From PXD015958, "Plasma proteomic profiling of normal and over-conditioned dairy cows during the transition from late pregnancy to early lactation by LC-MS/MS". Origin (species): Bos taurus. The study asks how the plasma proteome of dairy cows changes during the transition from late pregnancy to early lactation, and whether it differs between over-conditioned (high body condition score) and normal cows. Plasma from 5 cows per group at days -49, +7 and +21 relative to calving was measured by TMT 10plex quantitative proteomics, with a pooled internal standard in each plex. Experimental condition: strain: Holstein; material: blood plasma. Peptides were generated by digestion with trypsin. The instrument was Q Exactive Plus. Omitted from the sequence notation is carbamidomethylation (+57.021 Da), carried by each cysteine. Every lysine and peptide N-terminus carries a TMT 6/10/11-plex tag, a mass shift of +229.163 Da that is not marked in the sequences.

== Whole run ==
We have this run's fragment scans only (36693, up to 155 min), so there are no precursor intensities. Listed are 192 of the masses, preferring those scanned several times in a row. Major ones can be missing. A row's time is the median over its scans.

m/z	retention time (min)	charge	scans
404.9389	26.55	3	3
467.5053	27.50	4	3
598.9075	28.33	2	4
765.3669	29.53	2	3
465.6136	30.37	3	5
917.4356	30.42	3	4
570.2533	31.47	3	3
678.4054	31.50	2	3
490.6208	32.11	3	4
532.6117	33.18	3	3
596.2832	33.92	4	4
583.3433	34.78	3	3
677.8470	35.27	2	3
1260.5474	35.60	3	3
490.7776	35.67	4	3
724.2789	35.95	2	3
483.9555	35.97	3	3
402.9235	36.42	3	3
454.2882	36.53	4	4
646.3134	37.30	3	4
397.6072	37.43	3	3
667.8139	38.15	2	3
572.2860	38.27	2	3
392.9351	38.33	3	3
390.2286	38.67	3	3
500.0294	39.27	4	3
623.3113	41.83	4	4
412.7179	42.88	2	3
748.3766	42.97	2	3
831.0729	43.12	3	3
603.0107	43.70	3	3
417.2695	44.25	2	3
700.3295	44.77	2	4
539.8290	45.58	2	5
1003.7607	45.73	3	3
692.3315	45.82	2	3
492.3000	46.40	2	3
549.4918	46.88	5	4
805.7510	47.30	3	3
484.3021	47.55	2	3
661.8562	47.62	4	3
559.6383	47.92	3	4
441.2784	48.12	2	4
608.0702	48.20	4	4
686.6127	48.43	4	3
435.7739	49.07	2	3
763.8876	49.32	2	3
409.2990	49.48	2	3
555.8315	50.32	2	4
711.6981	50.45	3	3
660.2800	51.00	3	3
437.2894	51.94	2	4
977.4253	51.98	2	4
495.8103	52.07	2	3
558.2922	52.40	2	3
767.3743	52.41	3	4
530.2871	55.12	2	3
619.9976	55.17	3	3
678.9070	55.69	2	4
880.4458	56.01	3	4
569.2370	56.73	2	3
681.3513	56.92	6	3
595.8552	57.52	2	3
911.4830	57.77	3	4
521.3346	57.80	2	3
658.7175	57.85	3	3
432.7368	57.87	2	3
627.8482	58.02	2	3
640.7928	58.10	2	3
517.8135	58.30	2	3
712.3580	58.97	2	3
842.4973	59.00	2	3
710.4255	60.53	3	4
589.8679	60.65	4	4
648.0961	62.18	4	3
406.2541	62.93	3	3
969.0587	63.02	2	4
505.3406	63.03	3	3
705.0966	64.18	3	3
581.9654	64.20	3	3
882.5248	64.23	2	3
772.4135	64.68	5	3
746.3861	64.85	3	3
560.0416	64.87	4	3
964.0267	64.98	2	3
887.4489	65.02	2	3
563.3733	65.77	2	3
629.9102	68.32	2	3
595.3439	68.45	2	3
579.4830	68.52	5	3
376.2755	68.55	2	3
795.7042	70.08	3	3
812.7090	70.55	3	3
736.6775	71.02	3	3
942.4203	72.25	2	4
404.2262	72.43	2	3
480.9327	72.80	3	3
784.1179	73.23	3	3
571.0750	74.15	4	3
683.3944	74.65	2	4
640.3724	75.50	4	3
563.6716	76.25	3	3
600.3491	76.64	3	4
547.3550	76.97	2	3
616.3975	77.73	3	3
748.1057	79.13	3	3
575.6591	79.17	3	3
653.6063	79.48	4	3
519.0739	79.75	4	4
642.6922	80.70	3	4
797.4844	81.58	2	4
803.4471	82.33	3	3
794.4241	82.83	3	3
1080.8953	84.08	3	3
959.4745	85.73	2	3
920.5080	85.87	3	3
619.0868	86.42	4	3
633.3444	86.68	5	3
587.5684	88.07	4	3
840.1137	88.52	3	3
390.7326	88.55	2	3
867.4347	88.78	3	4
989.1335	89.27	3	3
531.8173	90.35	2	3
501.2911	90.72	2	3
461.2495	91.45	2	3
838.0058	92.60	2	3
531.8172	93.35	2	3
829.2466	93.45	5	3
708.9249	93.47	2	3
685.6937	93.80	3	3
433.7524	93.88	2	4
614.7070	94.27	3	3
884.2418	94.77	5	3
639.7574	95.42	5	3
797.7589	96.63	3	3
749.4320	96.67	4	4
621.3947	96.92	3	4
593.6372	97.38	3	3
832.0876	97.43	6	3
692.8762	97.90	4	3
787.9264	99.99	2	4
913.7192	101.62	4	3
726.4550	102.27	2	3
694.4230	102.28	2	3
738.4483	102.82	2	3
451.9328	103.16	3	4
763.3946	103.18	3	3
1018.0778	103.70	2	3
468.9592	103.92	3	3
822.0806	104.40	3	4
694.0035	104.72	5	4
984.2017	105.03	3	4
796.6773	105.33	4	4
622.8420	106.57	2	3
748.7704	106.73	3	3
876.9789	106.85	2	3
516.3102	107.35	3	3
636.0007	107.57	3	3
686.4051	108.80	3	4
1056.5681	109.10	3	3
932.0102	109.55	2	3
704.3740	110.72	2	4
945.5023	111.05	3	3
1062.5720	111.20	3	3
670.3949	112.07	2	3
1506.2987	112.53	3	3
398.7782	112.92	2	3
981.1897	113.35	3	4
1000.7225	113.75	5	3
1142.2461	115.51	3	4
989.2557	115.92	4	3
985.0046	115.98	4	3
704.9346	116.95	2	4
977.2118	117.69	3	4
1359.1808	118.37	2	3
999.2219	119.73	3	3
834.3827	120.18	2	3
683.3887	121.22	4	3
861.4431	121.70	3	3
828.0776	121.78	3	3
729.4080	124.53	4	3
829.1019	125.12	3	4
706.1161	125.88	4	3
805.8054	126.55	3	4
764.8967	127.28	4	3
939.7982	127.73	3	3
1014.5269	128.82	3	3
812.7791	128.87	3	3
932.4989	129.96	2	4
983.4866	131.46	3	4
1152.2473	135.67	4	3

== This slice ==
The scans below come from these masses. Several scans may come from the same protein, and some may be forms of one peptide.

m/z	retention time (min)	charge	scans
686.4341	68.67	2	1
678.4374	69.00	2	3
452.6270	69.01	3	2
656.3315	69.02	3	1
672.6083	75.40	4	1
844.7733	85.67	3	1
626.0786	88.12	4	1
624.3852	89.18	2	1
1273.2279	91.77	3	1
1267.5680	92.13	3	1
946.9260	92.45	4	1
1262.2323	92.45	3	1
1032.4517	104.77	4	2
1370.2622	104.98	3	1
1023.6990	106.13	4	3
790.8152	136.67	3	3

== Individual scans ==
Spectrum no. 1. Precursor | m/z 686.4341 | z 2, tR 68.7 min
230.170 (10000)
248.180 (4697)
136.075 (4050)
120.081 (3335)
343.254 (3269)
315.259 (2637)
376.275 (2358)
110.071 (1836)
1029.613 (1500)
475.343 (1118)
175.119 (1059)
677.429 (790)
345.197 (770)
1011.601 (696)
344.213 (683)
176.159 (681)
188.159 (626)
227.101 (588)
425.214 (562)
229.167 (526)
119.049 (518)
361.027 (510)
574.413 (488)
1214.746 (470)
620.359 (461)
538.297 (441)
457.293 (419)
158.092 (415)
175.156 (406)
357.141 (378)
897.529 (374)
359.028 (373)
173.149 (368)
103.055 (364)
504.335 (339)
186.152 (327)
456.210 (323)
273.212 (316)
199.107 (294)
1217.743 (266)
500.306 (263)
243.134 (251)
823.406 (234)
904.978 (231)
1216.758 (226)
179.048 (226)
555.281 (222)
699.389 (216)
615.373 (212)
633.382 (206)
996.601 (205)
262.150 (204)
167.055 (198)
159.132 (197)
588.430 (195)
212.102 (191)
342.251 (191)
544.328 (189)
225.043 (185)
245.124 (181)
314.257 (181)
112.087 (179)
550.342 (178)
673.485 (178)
Fragment matches:
| m/z | ion |
|---|---|
| 376.275 | y1 +K |
| 475.343 | y2 +V |
| 574.413 | y3 +V |
| 673.485 | y4 +V |
| 1029.613 | y7 +P[Oxidation]EN |
| 343.254 | b1 +L |
| 699.389 | b4 +P[Oxidation]EN |
| 897.529 | b6 +VV |
| 996.601 | b7 +V |
| 1011.601 | y7-H2O |
| 315.259 | a1 |
| 677.429 | parent-H2O^2 |
| 357.141 | internal-P[Oxidation]EN |
| 456.210 | internal-P[Oxidation]ENV |
| 555.281 | internal-P[Oxidation]ENVV |
| 230.170 | tag ion |
Peptide call: LP[Oxidation]ENVVVK (65%)
Protein: Serpin A3-1 (SERPINA3-1, Q9TTE1) (or a close relative), if the peptide is right

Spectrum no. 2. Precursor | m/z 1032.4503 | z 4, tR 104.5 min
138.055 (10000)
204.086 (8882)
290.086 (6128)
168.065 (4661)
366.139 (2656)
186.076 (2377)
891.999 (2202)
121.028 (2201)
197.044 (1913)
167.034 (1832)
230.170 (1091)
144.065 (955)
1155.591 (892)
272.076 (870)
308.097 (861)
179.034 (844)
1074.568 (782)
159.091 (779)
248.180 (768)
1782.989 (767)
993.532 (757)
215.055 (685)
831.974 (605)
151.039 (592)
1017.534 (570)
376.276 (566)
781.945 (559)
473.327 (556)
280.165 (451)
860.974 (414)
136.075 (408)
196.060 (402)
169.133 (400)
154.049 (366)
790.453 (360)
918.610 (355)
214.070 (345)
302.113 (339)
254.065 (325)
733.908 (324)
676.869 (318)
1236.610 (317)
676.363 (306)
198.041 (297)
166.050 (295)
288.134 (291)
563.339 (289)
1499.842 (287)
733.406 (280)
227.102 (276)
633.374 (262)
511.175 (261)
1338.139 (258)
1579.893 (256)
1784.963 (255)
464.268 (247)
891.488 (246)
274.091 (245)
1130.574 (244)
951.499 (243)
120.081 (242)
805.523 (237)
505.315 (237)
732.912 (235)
Fragment matches:
| m/z | ion |
|---|---|
| 376.276 | y1 +K |
| 505.315 | y2 +E |
| 633.374 | y3 +Q |
| 138.055 | ox HexNAc fragment |
| 144.065 | ox HexNAc fragment |
| 168.065 | ox HexNAc-2H2O |
| 186.076 | ox HexNAc-H2O |
| 204.086 | ox HexNAc |
| 274.091 | ox NeuAc-H2O |
| 290.086 | ox NeuGc-H2O |
| 308.097 | ox NeuGc |
| 366.139 | ox HexHexNAc |
| 790.453 | Y0^2 |
| 891.999 | Y1^2 |
| 993.532 | Y2^2 |
| 1074.568 | Y3^2 |
| 1155.591 | Y4^2 |
| 1236.610 | Y5^2 |
| 1579.893 | Y0 |
| 1782.989 | Y1 |
| 120.081 | imm F |
| 230.170 | tag ion |
Peptide call: FN[Glycan:HexNAc4Hex7NeuAc1NeuGc1]LTEIQEK selected as M+2 (90%)
Protein: Serpin A3-1 (SERPINA3-1, Q9TTE1) (or a close relative)

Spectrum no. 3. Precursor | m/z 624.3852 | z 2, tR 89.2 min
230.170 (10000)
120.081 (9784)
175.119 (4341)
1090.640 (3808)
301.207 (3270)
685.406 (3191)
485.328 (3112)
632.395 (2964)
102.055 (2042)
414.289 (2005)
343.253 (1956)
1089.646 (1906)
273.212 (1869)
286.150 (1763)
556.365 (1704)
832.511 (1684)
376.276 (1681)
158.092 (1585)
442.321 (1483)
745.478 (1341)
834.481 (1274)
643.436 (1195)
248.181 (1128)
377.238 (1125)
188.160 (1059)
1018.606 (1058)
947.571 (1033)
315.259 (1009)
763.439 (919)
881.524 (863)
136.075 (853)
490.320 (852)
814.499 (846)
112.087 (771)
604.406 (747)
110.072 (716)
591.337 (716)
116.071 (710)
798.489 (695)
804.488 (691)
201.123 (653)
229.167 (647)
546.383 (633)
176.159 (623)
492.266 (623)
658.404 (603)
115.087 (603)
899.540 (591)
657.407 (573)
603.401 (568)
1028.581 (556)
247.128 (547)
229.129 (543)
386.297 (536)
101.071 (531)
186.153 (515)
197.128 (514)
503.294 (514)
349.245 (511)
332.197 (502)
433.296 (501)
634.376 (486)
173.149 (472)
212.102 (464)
Fragment matches:
| m/z | ion |
|---|---|
| 175.119 | y1 +R |
| 503.294 | y5 |
| 763.439 | y7 +FL |
| 834.481 | y8 +A |
| 947.571 | y9 +L |
| 301.207 | b1 +A |
| 414.289 | b2 +L |
| 485.328 | b3 +A |
| 632.395 | b4 +F |
| 745.478 | b5 +L |
| 832.511 | b6 +S |
| 158.092 | y1-NH3 |
| 229.129 | y2-NH3 |
| 286.150 | y3-NH3 |
| 814.499 | b6-H2O |
| 273.212 | a1 |
| 386.297 | a2 |
| 201.123 | internal-LS |
| 332.197 | internal-LAF |
| 112.087 | imm R-NH3 |
| 120.081 | imm F |
| 230.170 | tag ion |
Peptide call: ALAFLSLGAR (99%)
Protein: Serpin A3-1 (SERPINA3-1, Q9TTE1) (or a close relative)

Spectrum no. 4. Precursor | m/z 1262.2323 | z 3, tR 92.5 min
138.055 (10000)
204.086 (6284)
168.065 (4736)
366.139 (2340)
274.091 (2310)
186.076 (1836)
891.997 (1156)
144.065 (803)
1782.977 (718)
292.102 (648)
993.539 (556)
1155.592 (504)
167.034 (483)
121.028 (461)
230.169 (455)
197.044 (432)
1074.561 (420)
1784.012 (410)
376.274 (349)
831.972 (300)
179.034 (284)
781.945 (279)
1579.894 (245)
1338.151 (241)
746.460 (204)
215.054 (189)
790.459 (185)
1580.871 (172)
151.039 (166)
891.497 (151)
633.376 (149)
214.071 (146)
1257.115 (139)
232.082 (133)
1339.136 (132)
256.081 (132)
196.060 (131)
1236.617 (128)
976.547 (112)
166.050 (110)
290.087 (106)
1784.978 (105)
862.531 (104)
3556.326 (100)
Fragment matches:
| m/z | ion |
|---|---|
| 376.274 | y1 +K |
| 633.376 | y3 +QE |
| 746.460 | y4 +I |
| 976.547 | y6 +TE |
| 138.055 | ox HexNAc fragment |
| 144.065 | ox HexNAc fragment |
| 168.065 | ox HexNAc-2H2O |
| 186.076 | ox HexNAc-H2O |
| 204.086 | ox HexNAc |
| 274.091 | ox NeuAc-H2O |
| 292.102 | ox NeuAc |
| 366.139 | ox HexHexNAc |
| 790.459 | Y0^2 |
| 891.997 | Y1^2 |
| 993.539 | Y2^2 |
| 1074.561 | Y3^2 |
| 1155.592 | Y4^2 |
| 1236.617 | Y5^2 |
| 1579.894 | Y0 |
| 1782.977 | Y1 |
| 230.169 | tag ion |
Peptide call: FN[Glycan:HexNAc4Hex5NeuAc2]LTEIQEK (90%)
Protein: Serpin A3-1 (SERPINA3-1, Q9TTE1) (or a close relative)

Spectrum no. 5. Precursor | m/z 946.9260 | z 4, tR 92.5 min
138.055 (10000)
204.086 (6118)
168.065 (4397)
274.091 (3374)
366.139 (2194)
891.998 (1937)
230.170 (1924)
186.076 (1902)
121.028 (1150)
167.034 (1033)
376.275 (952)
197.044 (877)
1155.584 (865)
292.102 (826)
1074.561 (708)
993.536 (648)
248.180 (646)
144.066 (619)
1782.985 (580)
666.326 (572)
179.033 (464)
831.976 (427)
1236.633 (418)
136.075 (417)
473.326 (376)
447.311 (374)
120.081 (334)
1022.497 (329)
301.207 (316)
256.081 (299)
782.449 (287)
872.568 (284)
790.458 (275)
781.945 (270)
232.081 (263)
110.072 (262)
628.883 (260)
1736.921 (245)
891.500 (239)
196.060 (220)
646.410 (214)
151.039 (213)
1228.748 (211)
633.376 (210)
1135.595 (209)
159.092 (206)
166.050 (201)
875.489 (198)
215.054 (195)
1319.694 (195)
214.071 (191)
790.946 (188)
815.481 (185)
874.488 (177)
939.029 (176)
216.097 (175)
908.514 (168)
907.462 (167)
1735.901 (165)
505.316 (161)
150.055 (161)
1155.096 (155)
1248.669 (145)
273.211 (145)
Fragment matches:
| m/z | ion |
|---|---|
| 376.275 | y1 +K |
| 505.316 | y2 +E |
| 633.376 | y3 +Q |
| 875.489 | y5 +EI |
| 138.055 | ox HexNAc fragment |
| 144.066 | ox HexNAc fragment |
| 168.065 | ox HexNAc-2H2O |
| 186.076 | ox HexNAc-H2O |
| 204.086 | ox HexNAc |
| 274.091 | ox NeuAc-H2O |
| 292.102 | ox NeuAc |
| 366.139 | ox HexHexNAc |
| 790.458 | Y0^2 |
| 891.998 | Y1^2 |
| 993.536 | Y2^2 |
| 1074.561 | Y3^2 |
| 1155.584 | Y4^2 |
| 1236.633 | Y5^2 |
| 1782.985 | Y1 |
| 120.081 | imm F |
| 230.170 | tag ion |
Peptide call: FN[Glycan:HexNAc4Hex5NeuAc2]LTEIQEK (90%)
Protein: Serpin A3-1 (SERPINA3-1, Q9TTE1) (or a close relative)

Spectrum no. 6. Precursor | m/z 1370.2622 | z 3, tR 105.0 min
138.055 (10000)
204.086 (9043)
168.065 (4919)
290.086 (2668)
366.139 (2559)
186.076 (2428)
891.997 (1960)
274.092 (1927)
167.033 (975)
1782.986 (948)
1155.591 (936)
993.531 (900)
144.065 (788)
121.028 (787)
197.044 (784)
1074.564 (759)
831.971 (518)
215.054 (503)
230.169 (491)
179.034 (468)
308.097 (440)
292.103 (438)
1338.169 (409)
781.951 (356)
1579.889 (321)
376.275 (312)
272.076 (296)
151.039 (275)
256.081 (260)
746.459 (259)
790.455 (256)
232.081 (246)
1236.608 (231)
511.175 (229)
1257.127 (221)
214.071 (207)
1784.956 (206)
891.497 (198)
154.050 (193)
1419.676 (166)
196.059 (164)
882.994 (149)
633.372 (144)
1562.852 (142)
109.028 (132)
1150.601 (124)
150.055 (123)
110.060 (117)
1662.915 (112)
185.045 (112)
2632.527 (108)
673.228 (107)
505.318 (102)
Fragment matches:
| m/z | ion |
|---|---|
| 376.275 | y1 +K |
| 505.318 | y2 +E |
| 633.372 | y3 +Q |
| 746.459 | y4 +I |
| 138.055 | ox HexNAc fragment |
| 144.065 | ox HexNAc fragment |
| 168.065 | ox HexNAc-2H2O |
| 186.076 | ox HexNAc-H2O |
| 204.086 | ox HexNAc |
| 274.092 | ox NeuAc-H2O |
| 290.086 | ox NeuGc-H2O |
| 292.103 | ox NeuAc |
| 308.097 | ox NeuGc |
| 366.139 | ox HexHexNAc |
| 790.455 | Y0^2 |
| 891.997 | Y1^2 |
| 993.531 | Y2^2 |
| 1074.564 | Y3^2 |
| 1155.591 | Y4^2 |
| 1236.608 | Y5^2 |
| 1579.889 | Y0 |
| 1782.986 | Y1 |
| 230.169 | tag ion |
Peptide call: FN[Glycan:HexNAc4Hex5NeuAc1NeuGc2]LTEIQEK selected as M+1 (90%)
Protein: Serpin A3-1 (SERPINA3-1, Q9TTE1) (or a close relative)

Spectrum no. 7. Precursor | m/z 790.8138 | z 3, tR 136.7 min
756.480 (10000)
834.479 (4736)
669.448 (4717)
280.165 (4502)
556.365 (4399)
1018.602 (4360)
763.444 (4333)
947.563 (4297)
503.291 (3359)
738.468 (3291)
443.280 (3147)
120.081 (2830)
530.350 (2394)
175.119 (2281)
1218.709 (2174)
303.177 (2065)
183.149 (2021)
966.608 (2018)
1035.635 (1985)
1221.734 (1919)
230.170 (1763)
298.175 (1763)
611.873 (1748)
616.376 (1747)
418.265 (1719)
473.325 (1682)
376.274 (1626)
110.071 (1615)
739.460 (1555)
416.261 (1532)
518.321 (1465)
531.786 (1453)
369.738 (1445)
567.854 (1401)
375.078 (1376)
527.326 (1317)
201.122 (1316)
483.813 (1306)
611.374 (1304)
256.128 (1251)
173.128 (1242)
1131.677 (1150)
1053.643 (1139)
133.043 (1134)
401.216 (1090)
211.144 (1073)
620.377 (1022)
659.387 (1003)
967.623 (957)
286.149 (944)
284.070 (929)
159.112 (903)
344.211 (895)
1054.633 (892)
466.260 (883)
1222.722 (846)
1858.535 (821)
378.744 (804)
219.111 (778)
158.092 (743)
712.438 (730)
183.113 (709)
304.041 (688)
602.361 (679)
Relative to scan 3, the neutral mass is about 1122.66 Da heavier. The peaks in common include that scan's y1, y5, y7, y8 and y9.
Fragment matches:
| m/z | ion |
|---|---|
| 175.119 | y1 +R |
| 303.177 | y3 +GA |
| 416.261 | y4 +L |
| 503.291 | y5 +S |
| 616.376 | y6 +L |
| 763.444 | y7 +F |
| 834.479 | y8 +A |
| 947.563 | y9 +L |
| 1018.602 | y10 +A |
| 1131.677 | y11 +I |
| 1218.709 | y12 +S |
| 344.211 | b1 +N |
| 443.280 | b2 +V |
| 556.365 | b3 +I |
| 669.448 | b4 +L |
| 756.480 | b5 +S |
| 966.608 | b7 +PL |
| 1053.643 | b8 +S |
| 158.092 | y1-NH3 |
| 286.149 | y3-NH3 |
| 738.468 | b5-H2O |
| 739.460 | b5-NH3 |
| 1035.635 | b8-H2O |
| 1221.734 | b10-H2O |
| 1222.722 | b10-NH3 |
| 173.128 | internal-LS-CO |
| 183.113 | internal-LS-H2O |
| 183.149 | internal-PL-CO |
| 201.122 | internal-LS |
| 211.144 | internal-PL |
| 219.111 | internal-AF |
| 280.165 | internal-LSP-H2O |
| 298.175 | internal-LSP |
| 120.081 | imm F |
| 230.170 | tag ion |
Peptide call: NVILSPLSVSIALAFLSLGAR (99%)
Protein: Serpin A3-1 (SERPINA3-1, Q9TTE1) (or a close relative)

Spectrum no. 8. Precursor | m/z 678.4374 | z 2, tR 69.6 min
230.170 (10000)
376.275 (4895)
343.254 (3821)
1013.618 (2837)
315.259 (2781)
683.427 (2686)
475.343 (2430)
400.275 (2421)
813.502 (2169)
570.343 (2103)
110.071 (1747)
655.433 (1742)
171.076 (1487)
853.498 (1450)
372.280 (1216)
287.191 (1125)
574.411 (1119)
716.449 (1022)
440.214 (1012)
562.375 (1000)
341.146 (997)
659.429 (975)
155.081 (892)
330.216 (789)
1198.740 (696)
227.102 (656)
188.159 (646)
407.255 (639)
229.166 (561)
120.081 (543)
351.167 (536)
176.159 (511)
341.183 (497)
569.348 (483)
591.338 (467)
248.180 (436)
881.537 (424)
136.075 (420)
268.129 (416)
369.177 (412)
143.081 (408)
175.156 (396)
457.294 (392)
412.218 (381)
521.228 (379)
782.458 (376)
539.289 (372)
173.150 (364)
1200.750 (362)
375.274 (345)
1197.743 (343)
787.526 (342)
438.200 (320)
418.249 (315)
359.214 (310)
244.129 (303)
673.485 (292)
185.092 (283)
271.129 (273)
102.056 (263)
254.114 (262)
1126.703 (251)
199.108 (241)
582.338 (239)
Fragment matches:
| m/z | ion |
|---|---|
| 376.275 | y1 +K |
| 475.343 | y2 +V |
| 574.411 | y3 +V |
| 673.485 | y4 +V |
| 787.526 | y5 +N |
| 1013.618 | y7 +PE |
| 343.254 | b1 +L |
| 569.348 | b3 +PE |
| 782.458 | b5 +NV |
| 315.259 | a1 |
| 341.146 | internal-PEN |
| 440.214 | internal-PENV |
| 102.056 | imm E |
| 230.170 | tag ion |
Peptide call: LPENVVVK (99%)
Protein: Serpin A3-1 (SERPINA3-1, Q9TTE1) (or a close relative)

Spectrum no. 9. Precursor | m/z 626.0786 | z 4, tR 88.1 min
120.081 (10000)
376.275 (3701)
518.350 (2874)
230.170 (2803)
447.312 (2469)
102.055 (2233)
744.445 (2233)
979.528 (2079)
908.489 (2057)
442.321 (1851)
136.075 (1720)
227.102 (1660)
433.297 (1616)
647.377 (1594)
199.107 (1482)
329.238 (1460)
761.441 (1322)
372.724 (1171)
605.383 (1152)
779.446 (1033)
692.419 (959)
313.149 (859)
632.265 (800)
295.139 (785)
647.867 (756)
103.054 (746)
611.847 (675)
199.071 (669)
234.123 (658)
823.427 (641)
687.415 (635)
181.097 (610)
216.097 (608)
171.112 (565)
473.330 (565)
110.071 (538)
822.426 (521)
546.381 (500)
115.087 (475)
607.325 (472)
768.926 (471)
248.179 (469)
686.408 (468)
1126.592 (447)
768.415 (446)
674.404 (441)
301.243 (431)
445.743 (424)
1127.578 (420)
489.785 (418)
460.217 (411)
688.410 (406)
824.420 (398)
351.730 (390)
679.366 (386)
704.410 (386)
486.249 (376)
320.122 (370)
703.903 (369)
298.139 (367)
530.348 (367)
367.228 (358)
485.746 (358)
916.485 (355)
Fragment matches:
| m/z | ion |
|---|---|
| 376.275 | y1 +K |
| 447.312 | y2 +A |
| 518.350 | y3 +A |
| 744.445 | y5 +PE |
| 372.724 | y5^2 |
| 916.485 | y7 +GD |
| 329.238 | b1 +V |
| 442.321 | b2 +L |
| 605.383 | b3 +Y |
| 692.419 | b4 +S |
| 779.446 | b5 +S |
| 908.489 | b6 +E |
| 979.528 | b7 +A |
| 1126.592 | b8 +F |
| 674.404 | b4-H2O |
| 761.441 | b5-H2O |
| 301.243 | a1 |
| 171.112 | internal-PT-CO |
| 181.097 | internal-PT-H2O |
| 199.107 | internal-PT |
| 216.097 | internal-TN |
| 227.102 | internal-PE |
| 295.139 | internal-PTN-H2O |
| 298.139 | internal-PEA |
| 313.149 | internal-PTN |
| 320.122 | internal-FGD |
| 460.217 | internal-FPTN |
| 632.265 | internal-PTNFGD |
| 102.055 | imm E |
| 120.081 | imm F |
| 136.075 | imm Y |
| 230.170 | tag ion |
Peptide call: VLYSSEAFPTNFGDPEAAK (99%)
Protein: a variant or close relative of Serpin A3-1 (SERPINA3-1, Q9TTE1)

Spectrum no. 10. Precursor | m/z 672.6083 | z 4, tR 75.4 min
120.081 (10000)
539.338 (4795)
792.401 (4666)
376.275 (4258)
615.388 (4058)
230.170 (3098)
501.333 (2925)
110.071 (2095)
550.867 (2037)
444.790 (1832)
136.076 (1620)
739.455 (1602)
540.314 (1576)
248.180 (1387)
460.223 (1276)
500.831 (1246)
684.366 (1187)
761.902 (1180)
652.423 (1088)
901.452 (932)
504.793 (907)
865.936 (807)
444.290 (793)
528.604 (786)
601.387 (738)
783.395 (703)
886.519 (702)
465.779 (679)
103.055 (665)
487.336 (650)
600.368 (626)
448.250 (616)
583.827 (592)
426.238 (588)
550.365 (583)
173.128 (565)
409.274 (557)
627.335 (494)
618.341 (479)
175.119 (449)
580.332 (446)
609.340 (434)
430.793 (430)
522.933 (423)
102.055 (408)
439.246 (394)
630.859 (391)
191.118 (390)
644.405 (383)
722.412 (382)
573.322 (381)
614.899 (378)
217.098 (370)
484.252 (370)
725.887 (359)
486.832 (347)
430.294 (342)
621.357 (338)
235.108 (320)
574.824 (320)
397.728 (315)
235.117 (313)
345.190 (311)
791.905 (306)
Fragment matches:
| m/z | ion |
|---|---|
| 376.275 | y1 +K |
| 539.338 | y2 +Y |
| 652.423 | y3 +L |
| 739.455 | y4 +S |
| 886.519 | y5 +F |
| 600.368 | b3 +RVD |
| 397.728 | b5^2 +GH |
| 448.250 | b6^2 +T |
| 504.793 | b7^2 +L |
| 540.314 | b8^2 +A |
| 583.827 | b9^2 +S |
| 684.366 | b11^2 +SN |
| 792.401 | b13^2 +TD |
| 528.604 | b13^3 |
| 865.936 | b14^2 +F |
| 901.452 | b15^2 +A |
| 439.246 | b6-H2O^2 |
| 574.824 | b9-H2O^2 |
| 618.341 | b10-H2O^2 |
| 725.887 | b12-H2O^2 |
| 783.395 | b13-H2O^2 |
| 217.098 | internal-FS-H2O |
| 235.108 | internal-FS |
| 110.071 | imm H |
| 120.081 | imm F |
| 136.076 | imm Y |
| 230.170 | tag ion |
Peptide call: RVDGHTLASSNTDFAFSLYK (99%)
Protein: Serpin A3-1 (SERPINA3-1, Q9TTE1) (or a close relative)

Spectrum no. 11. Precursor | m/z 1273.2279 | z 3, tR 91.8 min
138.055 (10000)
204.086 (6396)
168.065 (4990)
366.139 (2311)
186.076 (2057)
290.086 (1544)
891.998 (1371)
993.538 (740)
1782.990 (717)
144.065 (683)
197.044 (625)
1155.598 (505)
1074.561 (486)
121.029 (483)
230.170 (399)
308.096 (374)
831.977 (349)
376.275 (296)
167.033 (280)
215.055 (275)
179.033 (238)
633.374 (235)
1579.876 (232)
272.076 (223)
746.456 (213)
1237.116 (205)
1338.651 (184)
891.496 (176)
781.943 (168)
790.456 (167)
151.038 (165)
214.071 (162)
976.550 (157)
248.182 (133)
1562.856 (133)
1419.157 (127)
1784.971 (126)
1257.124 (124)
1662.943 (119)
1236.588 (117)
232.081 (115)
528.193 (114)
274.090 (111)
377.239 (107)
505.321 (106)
Fragment matches:
| m/z | ion |
|---|---|
| 376.275 | y1 +K |
| 505.321 | y2 +E |
| 633.374 | y3 +Q |
| 746.456 | y4 +I |
| 976.550 | y6 +TE |
| 377.239 | b1 +F |
| 138.055 | ox HexNAc fragment |
| 144.065 | ox HexNAc fragment |
| 168.065 | ox HexNAc-2H2O |
| 186.076 | ox HexNAc-H2O |
| 204.086 | ox HexNAc |
| 290.086 | ox NeuGc-H2O |
| 308.096 | ox NeuGc |
| 366.139 | ox HexHexNAc |
| 528.193 | ox Hex2HexNAc |
| 790.456 | Y0^2 |
| 891.998 | Y1^2 |
| 993.538 | Y2^2 |
| 1074.561 | Y3^2 |
| 1155.598 | Y4^2 |
| 1782.990 | Y1 |
| 230.170 | tag ion |
Peptide call: FN[Glycan:HexNAc4Hex5NeuGc2]LTEIQEK selected as M+1 (90%)
Protein: Serpin A3-1 (SERPINA3-1, Q9TTE1) (or a close relative)

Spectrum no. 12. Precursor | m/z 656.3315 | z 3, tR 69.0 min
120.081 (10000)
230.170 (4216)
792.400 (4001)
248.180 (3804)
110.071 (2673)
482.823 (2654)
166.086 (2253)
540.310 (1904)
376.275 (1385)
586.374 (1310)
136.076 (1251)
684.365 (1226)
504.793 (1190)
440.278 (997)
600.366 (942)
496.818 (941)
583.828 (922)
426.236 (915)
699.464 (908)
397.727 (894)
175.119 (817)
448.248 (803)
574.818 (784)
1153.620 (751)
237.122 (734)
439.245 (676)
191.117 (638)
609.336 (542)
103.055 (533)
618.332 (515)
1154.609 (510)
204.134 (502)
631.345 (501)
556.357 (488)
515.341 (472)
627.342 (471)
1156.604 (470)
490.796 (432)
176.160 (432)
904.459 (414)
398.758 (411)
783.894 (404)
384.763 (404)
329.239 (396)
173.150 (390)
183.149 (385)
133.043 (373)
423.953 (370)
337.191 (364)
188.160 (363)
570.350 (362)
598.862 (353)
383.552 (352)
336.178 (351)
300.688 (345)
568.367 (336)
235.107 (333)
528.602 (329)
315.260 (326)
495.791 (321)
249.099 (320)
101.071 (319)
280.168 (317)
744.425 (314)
Relative to scan 10, this peptide measures about 720.43 Da lighter. The peaks in common include that scan's b3, b5^2, b6^2, b7^2, b8^2, b9^2, b11^2 and b13^2. Shifted by that mass: scan 10's y5 to 166.086 (y1 here).
Fragment matches:
| m/z | ion |
|---|---|
| 166.086 | y1 +F |
| 237.122 | y2 +A |
| 600.366 | b3 +RVD |
| 300.688 | b3^2 |
| 397.727 | b5^2 +GH |
| 448.248 | b6^2 +T |
| 504.793 | b7^2 +L |
| 540.310 | b8^2 +A |
| 583.828 | b9^2 +S |
| 627.342 | b10^2 +S |
| 684.365 | b11^2 +N |
| 792.400 | b13^2 +TD |
| 439.245 | b6-H2O^2 |
| 495.791 | b7-H2O^2 |
| 574.818 | b9-H2O^2 |
| 618.332 | b10-H2O^2 |
| 783.894 | b13-NH3^2 |
| 110.071 | imm H |
| 120.081 | imm F |
| 230.170 | tag ion |
Peptide call: RVDGHTLASSNTDFAF (99%)
Protein: Serpin A3-1 (SERPINA3-1, Q9TTE1) (or a close relative)

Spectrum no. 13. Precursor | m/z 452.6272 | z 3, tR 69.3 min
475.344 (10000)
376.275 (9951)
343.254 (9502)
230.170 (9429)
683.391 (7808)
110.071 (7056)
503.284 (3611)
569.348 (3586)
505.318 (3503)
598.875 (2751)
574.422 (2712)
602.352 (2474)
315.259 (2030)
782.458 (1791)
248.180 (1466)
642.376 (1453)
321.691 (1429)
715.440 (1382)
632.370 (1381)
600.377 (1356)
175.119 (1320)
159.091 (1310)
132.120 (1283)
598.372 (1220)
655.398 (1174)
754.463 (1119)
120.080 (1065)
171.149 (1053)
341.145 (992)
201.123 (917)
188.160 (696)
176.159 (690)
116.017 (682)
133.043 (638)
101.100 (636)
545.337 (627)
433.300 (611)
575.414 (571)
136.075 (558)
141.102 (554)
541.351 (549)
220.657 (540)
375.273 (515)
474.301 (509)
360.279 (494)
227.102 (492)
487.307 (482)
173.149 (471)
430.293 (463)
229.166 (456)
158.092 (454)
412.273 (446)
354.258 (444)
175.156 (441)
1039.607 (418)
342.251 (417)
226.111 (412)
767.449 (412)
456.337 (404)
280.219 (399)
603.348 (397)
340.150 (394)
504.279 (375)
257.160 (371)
The same neutral mass as scan 8, at another charge and at about the same time. The peaks in common include scan 8's b1, b3, b5, y1 and y2.
Fragment matches:
| m/z | ion |
|---|---|
| 376.275 | y1 +K |
| 475.344 | y2 +V |
| 343.254 | b1 +L |
| 569.348 | b3 +PE |
| 683.391 | b4 +N |
| 782.458 | b5 +V |
| 315.259 | a1 |
| 541.351 | a3 |
| 655.398 | a4 |
| 754.463 | a5 |
| 227.102 | internal-PE |
| 341.145 | internal-PEN |
| 230.170 | tag ion |
Peptide call: LPENVVVK (99%)
Protein: Serpin A3-1 (SERPINA3-1, Q9TTE1) (or a close relative)

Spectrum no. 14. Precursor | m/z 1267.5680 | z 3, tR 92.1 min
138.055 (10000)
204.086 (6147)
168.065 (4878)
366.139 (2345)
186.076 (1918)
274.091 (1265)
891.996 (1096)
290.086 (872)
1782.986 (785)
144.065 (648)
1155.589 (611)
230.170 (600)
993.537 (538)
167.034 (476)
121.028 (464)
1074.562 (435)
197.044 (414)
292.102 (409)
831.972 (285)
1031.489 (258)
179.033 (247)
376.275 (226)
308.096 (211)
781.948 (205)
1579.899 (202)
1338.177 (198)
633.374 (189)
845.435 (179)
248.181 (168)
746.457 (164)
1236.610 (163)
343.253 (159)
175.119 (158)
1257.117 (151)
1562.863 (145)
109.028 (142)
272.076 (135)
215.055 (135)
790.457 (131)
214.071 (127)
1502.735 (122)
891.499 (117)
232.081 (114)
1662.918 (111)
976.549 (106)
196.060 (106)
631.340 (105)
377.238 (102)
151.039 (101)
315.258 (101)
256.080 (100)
Fragment matches:
| m/z | ion |
|---|---|
| 376.275 | y1 +K |
| 633.374 | y3 +QE |
| 746.457 | y4 +I |
| 976.549 | y6 +TE |
| 377.238 | b1 +F |
| 138.055 | ox HexNAc fragment |
| 144.065 | ox HexNAc fragment |
| 168.065 | ox HexNAc-2H2O |
| 186.076 | ox HexNAc-H2O |
| 204.086 | ox HexNAc |
| 274.091 | ox NeuAc-H2O |
| 290.086 | ox NeuGc-H2O |
| 292.102 | ox NeuAc |
| 308.096 | ox NeuGc |
| 366.139 | ox HexHexNAc |
| 790.457 | Y0^2 |
| 891.996 | Y1^2 |
| 993.537 | Y2^2 |
| 1074.562 | Y3^2 |
| 1155.589 | Y4^2 |
| 1236.610 | Y5^2 |
| 1579.899 | Y0 |
| 1782.986 | Y1 |
| 230.170 | tag ion |
Peptide call: FN[Glycan:HexNAc4Hex5NeuAc1NeuGc1]LTEIQEK (90%)
Protein: Serpin A3-1 (SERPINA3-1, Q9TTE1) (or a close relative)

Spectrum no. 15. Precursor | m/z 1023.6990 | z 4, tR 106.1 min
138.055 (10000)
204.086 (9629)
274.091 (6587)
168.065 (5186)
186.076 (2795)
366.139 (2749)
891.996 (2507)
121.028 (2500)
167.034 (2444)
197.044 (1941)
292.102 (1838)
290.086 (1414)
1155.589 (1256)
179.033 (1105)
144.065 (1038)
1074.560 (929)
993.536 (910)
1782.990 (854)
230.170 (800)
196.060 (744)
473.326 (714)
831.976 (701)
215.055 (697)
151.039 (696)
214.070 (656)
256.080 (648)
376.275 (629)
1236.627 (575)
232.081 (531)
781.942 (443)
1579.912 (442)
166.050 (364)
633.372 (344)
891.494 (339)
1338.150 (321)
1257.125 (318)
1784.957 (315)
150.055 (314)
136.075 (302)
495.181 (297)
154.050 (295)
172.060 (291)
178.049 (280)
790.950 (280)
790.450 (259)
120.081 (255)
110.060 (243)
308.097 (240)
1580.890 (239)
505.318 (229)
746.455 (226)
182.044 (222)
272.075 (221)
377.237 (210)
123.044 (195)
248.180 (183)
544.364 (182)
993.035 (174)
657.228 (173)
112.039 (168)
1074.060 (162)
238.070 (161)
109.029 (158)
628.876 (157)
Fragment matches:
| m/z | ion |
|---|---|
| 376.275 | y1 +K |
| 505.318 | y2 +E |
| 633.372 | y3 +Q |
| 746.455 | y4 +I |
| 377.237 | b1 +F |
| 138.055 | ox HexNAc fragment |
| 144.065 | ox HexNAc fragment |
| 168.065 | ox HexNAc-2H2O |
| 186.076 | ox HexNAc-H2O |
| 204.086 | ox HexNAc |
| 274.091 | ox NeuAc-H2O |
| 290.086 | ox NeuGc-H2O |
| 292.102 | ox NeuAc |
| 308.097 | ox NeuGc |
| 366.139 | ox HexHexNAc |
| 657.228 | ox HexHexNAcNeuAc |
| 790.450 | Y0^2 |
| 891.996 | Y1^2 |
| 993.536 | Y2^2 |
| 1074.560 | Y3^2 |
| 1155.589 | Y4^2 |
| 1236.627 | Y5^2 |
| 1579.912 | Y0 |
| 1782.990 | Y1 |
| 120.081 | imm F |
| 230.170 | tag ion |
| 790.950 | Y0^2 iso1 |
Peptide call: FN[Glycan:HexNAc4Hex5NeuAc2NeuGc1]LTEIQEK (90%)
Protein: Serpin A3-1 (SERPINA3-1, Q9TTE1) (or a close relative)

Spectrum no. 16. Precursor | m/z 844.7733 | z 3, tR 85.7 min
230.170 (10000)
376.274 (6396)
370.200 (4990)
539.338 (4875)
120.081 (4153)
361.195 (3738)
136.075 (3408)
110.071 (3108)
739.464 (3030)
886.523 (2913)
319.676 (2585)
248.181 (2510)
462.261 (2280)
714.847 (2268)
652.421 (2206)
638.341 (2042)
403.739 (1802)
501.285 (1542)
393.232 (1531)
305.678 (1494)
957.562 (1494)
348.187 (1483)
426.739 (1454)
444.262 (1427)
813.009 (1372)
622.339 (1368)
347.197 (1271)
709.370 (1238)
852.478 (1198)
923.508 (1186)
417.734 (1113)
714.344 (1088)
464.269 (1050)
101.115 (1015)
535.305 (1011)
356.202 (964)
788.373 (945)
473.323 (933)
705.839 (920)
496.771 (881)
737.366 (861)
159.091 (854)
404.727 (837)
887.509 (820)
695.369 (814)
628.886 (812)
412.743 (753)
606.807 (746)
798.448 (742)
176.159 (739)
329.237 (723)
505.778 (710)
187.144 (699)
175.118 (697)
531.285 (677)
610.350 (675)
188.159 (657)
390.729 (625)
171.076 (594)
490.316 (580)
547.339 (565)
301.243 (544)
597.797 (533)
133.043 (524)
Against scan 10, this peptide measures about 155.11 Da lighter. Shared peaks include scan 10's y1, y2, y3, y4 and y5. Shifted by that mass, divided by the ion's charge: that scan's b11^2 to 606.807 (b10^2 here), b13^2 to 714.847 (b12^2 here), b14^2 to 788.373 (b13^2 here).
Fragment matches:
| m/z | ion |
|---|---|
| 376.274 | y1 +K |
| 539.338 | y2 +Y |
| 652.421 | y3 +L |
| 739.464 | y4 +S |
| 886.523 | y5 +F |
| 957.562 | y6 +A |
| 329.237 | b1 +V |
| 444.262 | b2 +D |
| 501.285 | b3 +G |
| 638.341 | b4 +H |
| 319.676 | b4^2 |
| 370.200 | b5^2 +T |
| 852.478 | b6 +L |
| 426.739 | b6^2 |
| 923.508 | b7 +A |
| 462.261 | b7^2 |
| 505.778 | b8^2 +S |
| 606.807 | b10^2 +SN[Deamidated] |
| 714.847 | b12^2 +TD |
| 788.373 | b13^2 +F |
| 709.370 | y10-H2O^2 |
| 361.195 | b5-H2O^2 |
| 417.734 | b6-H2O^2 |
| 496.771 | b8-H2O^2 |
| 597.797 | b10-H2O^2 |
| 705.839 | b12-H2O^2 |
| 301.243 | a1 |
| 610.350 | a4 |
| 110.071 | imm H |
| 120.081 | imm F |
| 136.075 | imm Y |
| 230.170 | tag ion |
Peptide call: VDGHTLASSN[Deamidated]TDFAFSLYK (95%)
Protein: Serpin A3-1 (SERPINA3-1, Q9TTE1) (or a close relative)

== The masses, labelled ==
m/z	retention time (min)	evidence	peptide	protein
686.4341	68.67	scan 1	LP[Oxidation]ENVVVK (uncertain)	SERPINA3-1 (or a close relative), if the peptide is right
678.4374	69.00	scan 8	LPENVVVK	SERPINA3-1 (or a close relative)
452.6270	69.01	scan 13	LPENVVVK	SERPINA3-1 (or a close relative)
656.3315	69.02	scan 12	RVDGHTLASSNTDFAF	SERPINA3-1 (or a close relative)
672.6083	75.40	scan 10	RVDGHTLASSNTDFAFSLYK	SERPINA3-1 (or a close relative)
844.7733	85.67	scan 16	VDGHTLASSN[Deamidated]TDFAFSLYK	SERPINA3-1 (or a close relative)
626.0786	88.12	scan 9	VLYSSEAFPTNFGDPEAAK	a variant or close relative of SERPINA3-1
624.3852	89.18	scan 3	ALAFLSLGAR	SERPINA3-1 (or a close relative)
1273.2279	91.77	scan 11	FN[Glycan:HexNAc4Hex5NeuGc2]LTEIQEK selected as M+1	SERPINA3-1 (or a close relative)
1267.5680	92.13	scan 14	FN[Glycan:HexNAc4Hex5NeuAc1NeuGc1]LTEIQEK	SERPINA3-1 (or a close relative)
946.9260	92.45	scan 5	FN[Glycan:HexNAc4Hex5NeuAc2]LTEIQEK	SERPINA3-1 (or a close relative)
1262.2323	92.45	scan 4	FN[Glycan:HexNAc4Hex5NeuAc2]LTEIQEK	SERPINA3-1 (or a close relative)
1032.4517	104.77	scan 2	FN[Glycan:HexNAc4Hex7NeuAc1NeuGc1]LTEIQEK selected as M+2	SERPINA3-1 (or a close relative)
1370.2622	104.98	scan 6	FN[Glycan:HexNAc4Hex5NeuAc1NeuGc2]LTEIQEK selected as M+1	SERPINA3-1 (or a close relative)
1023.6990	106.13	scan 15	FN[Glycan:HexNAc4Hex5NeuAc2NeuGc1]LTEIQEK	SERPINA3-1 (or a close relative)
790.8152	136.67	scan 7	NVILSPLSVSIALAFLSLGAR	SERPINA3-1 (or a close relative)

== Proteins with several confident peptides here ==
- Scans 2, 3, 4, 5, 6, 7, 8, 9, 10, 11, 12, 13, 14, 15 and 16: 8 peptides of Serpin A3-1 (SERPINA3-1, Q9TTE1) or of its close relatives. Scan 1 may belong here too.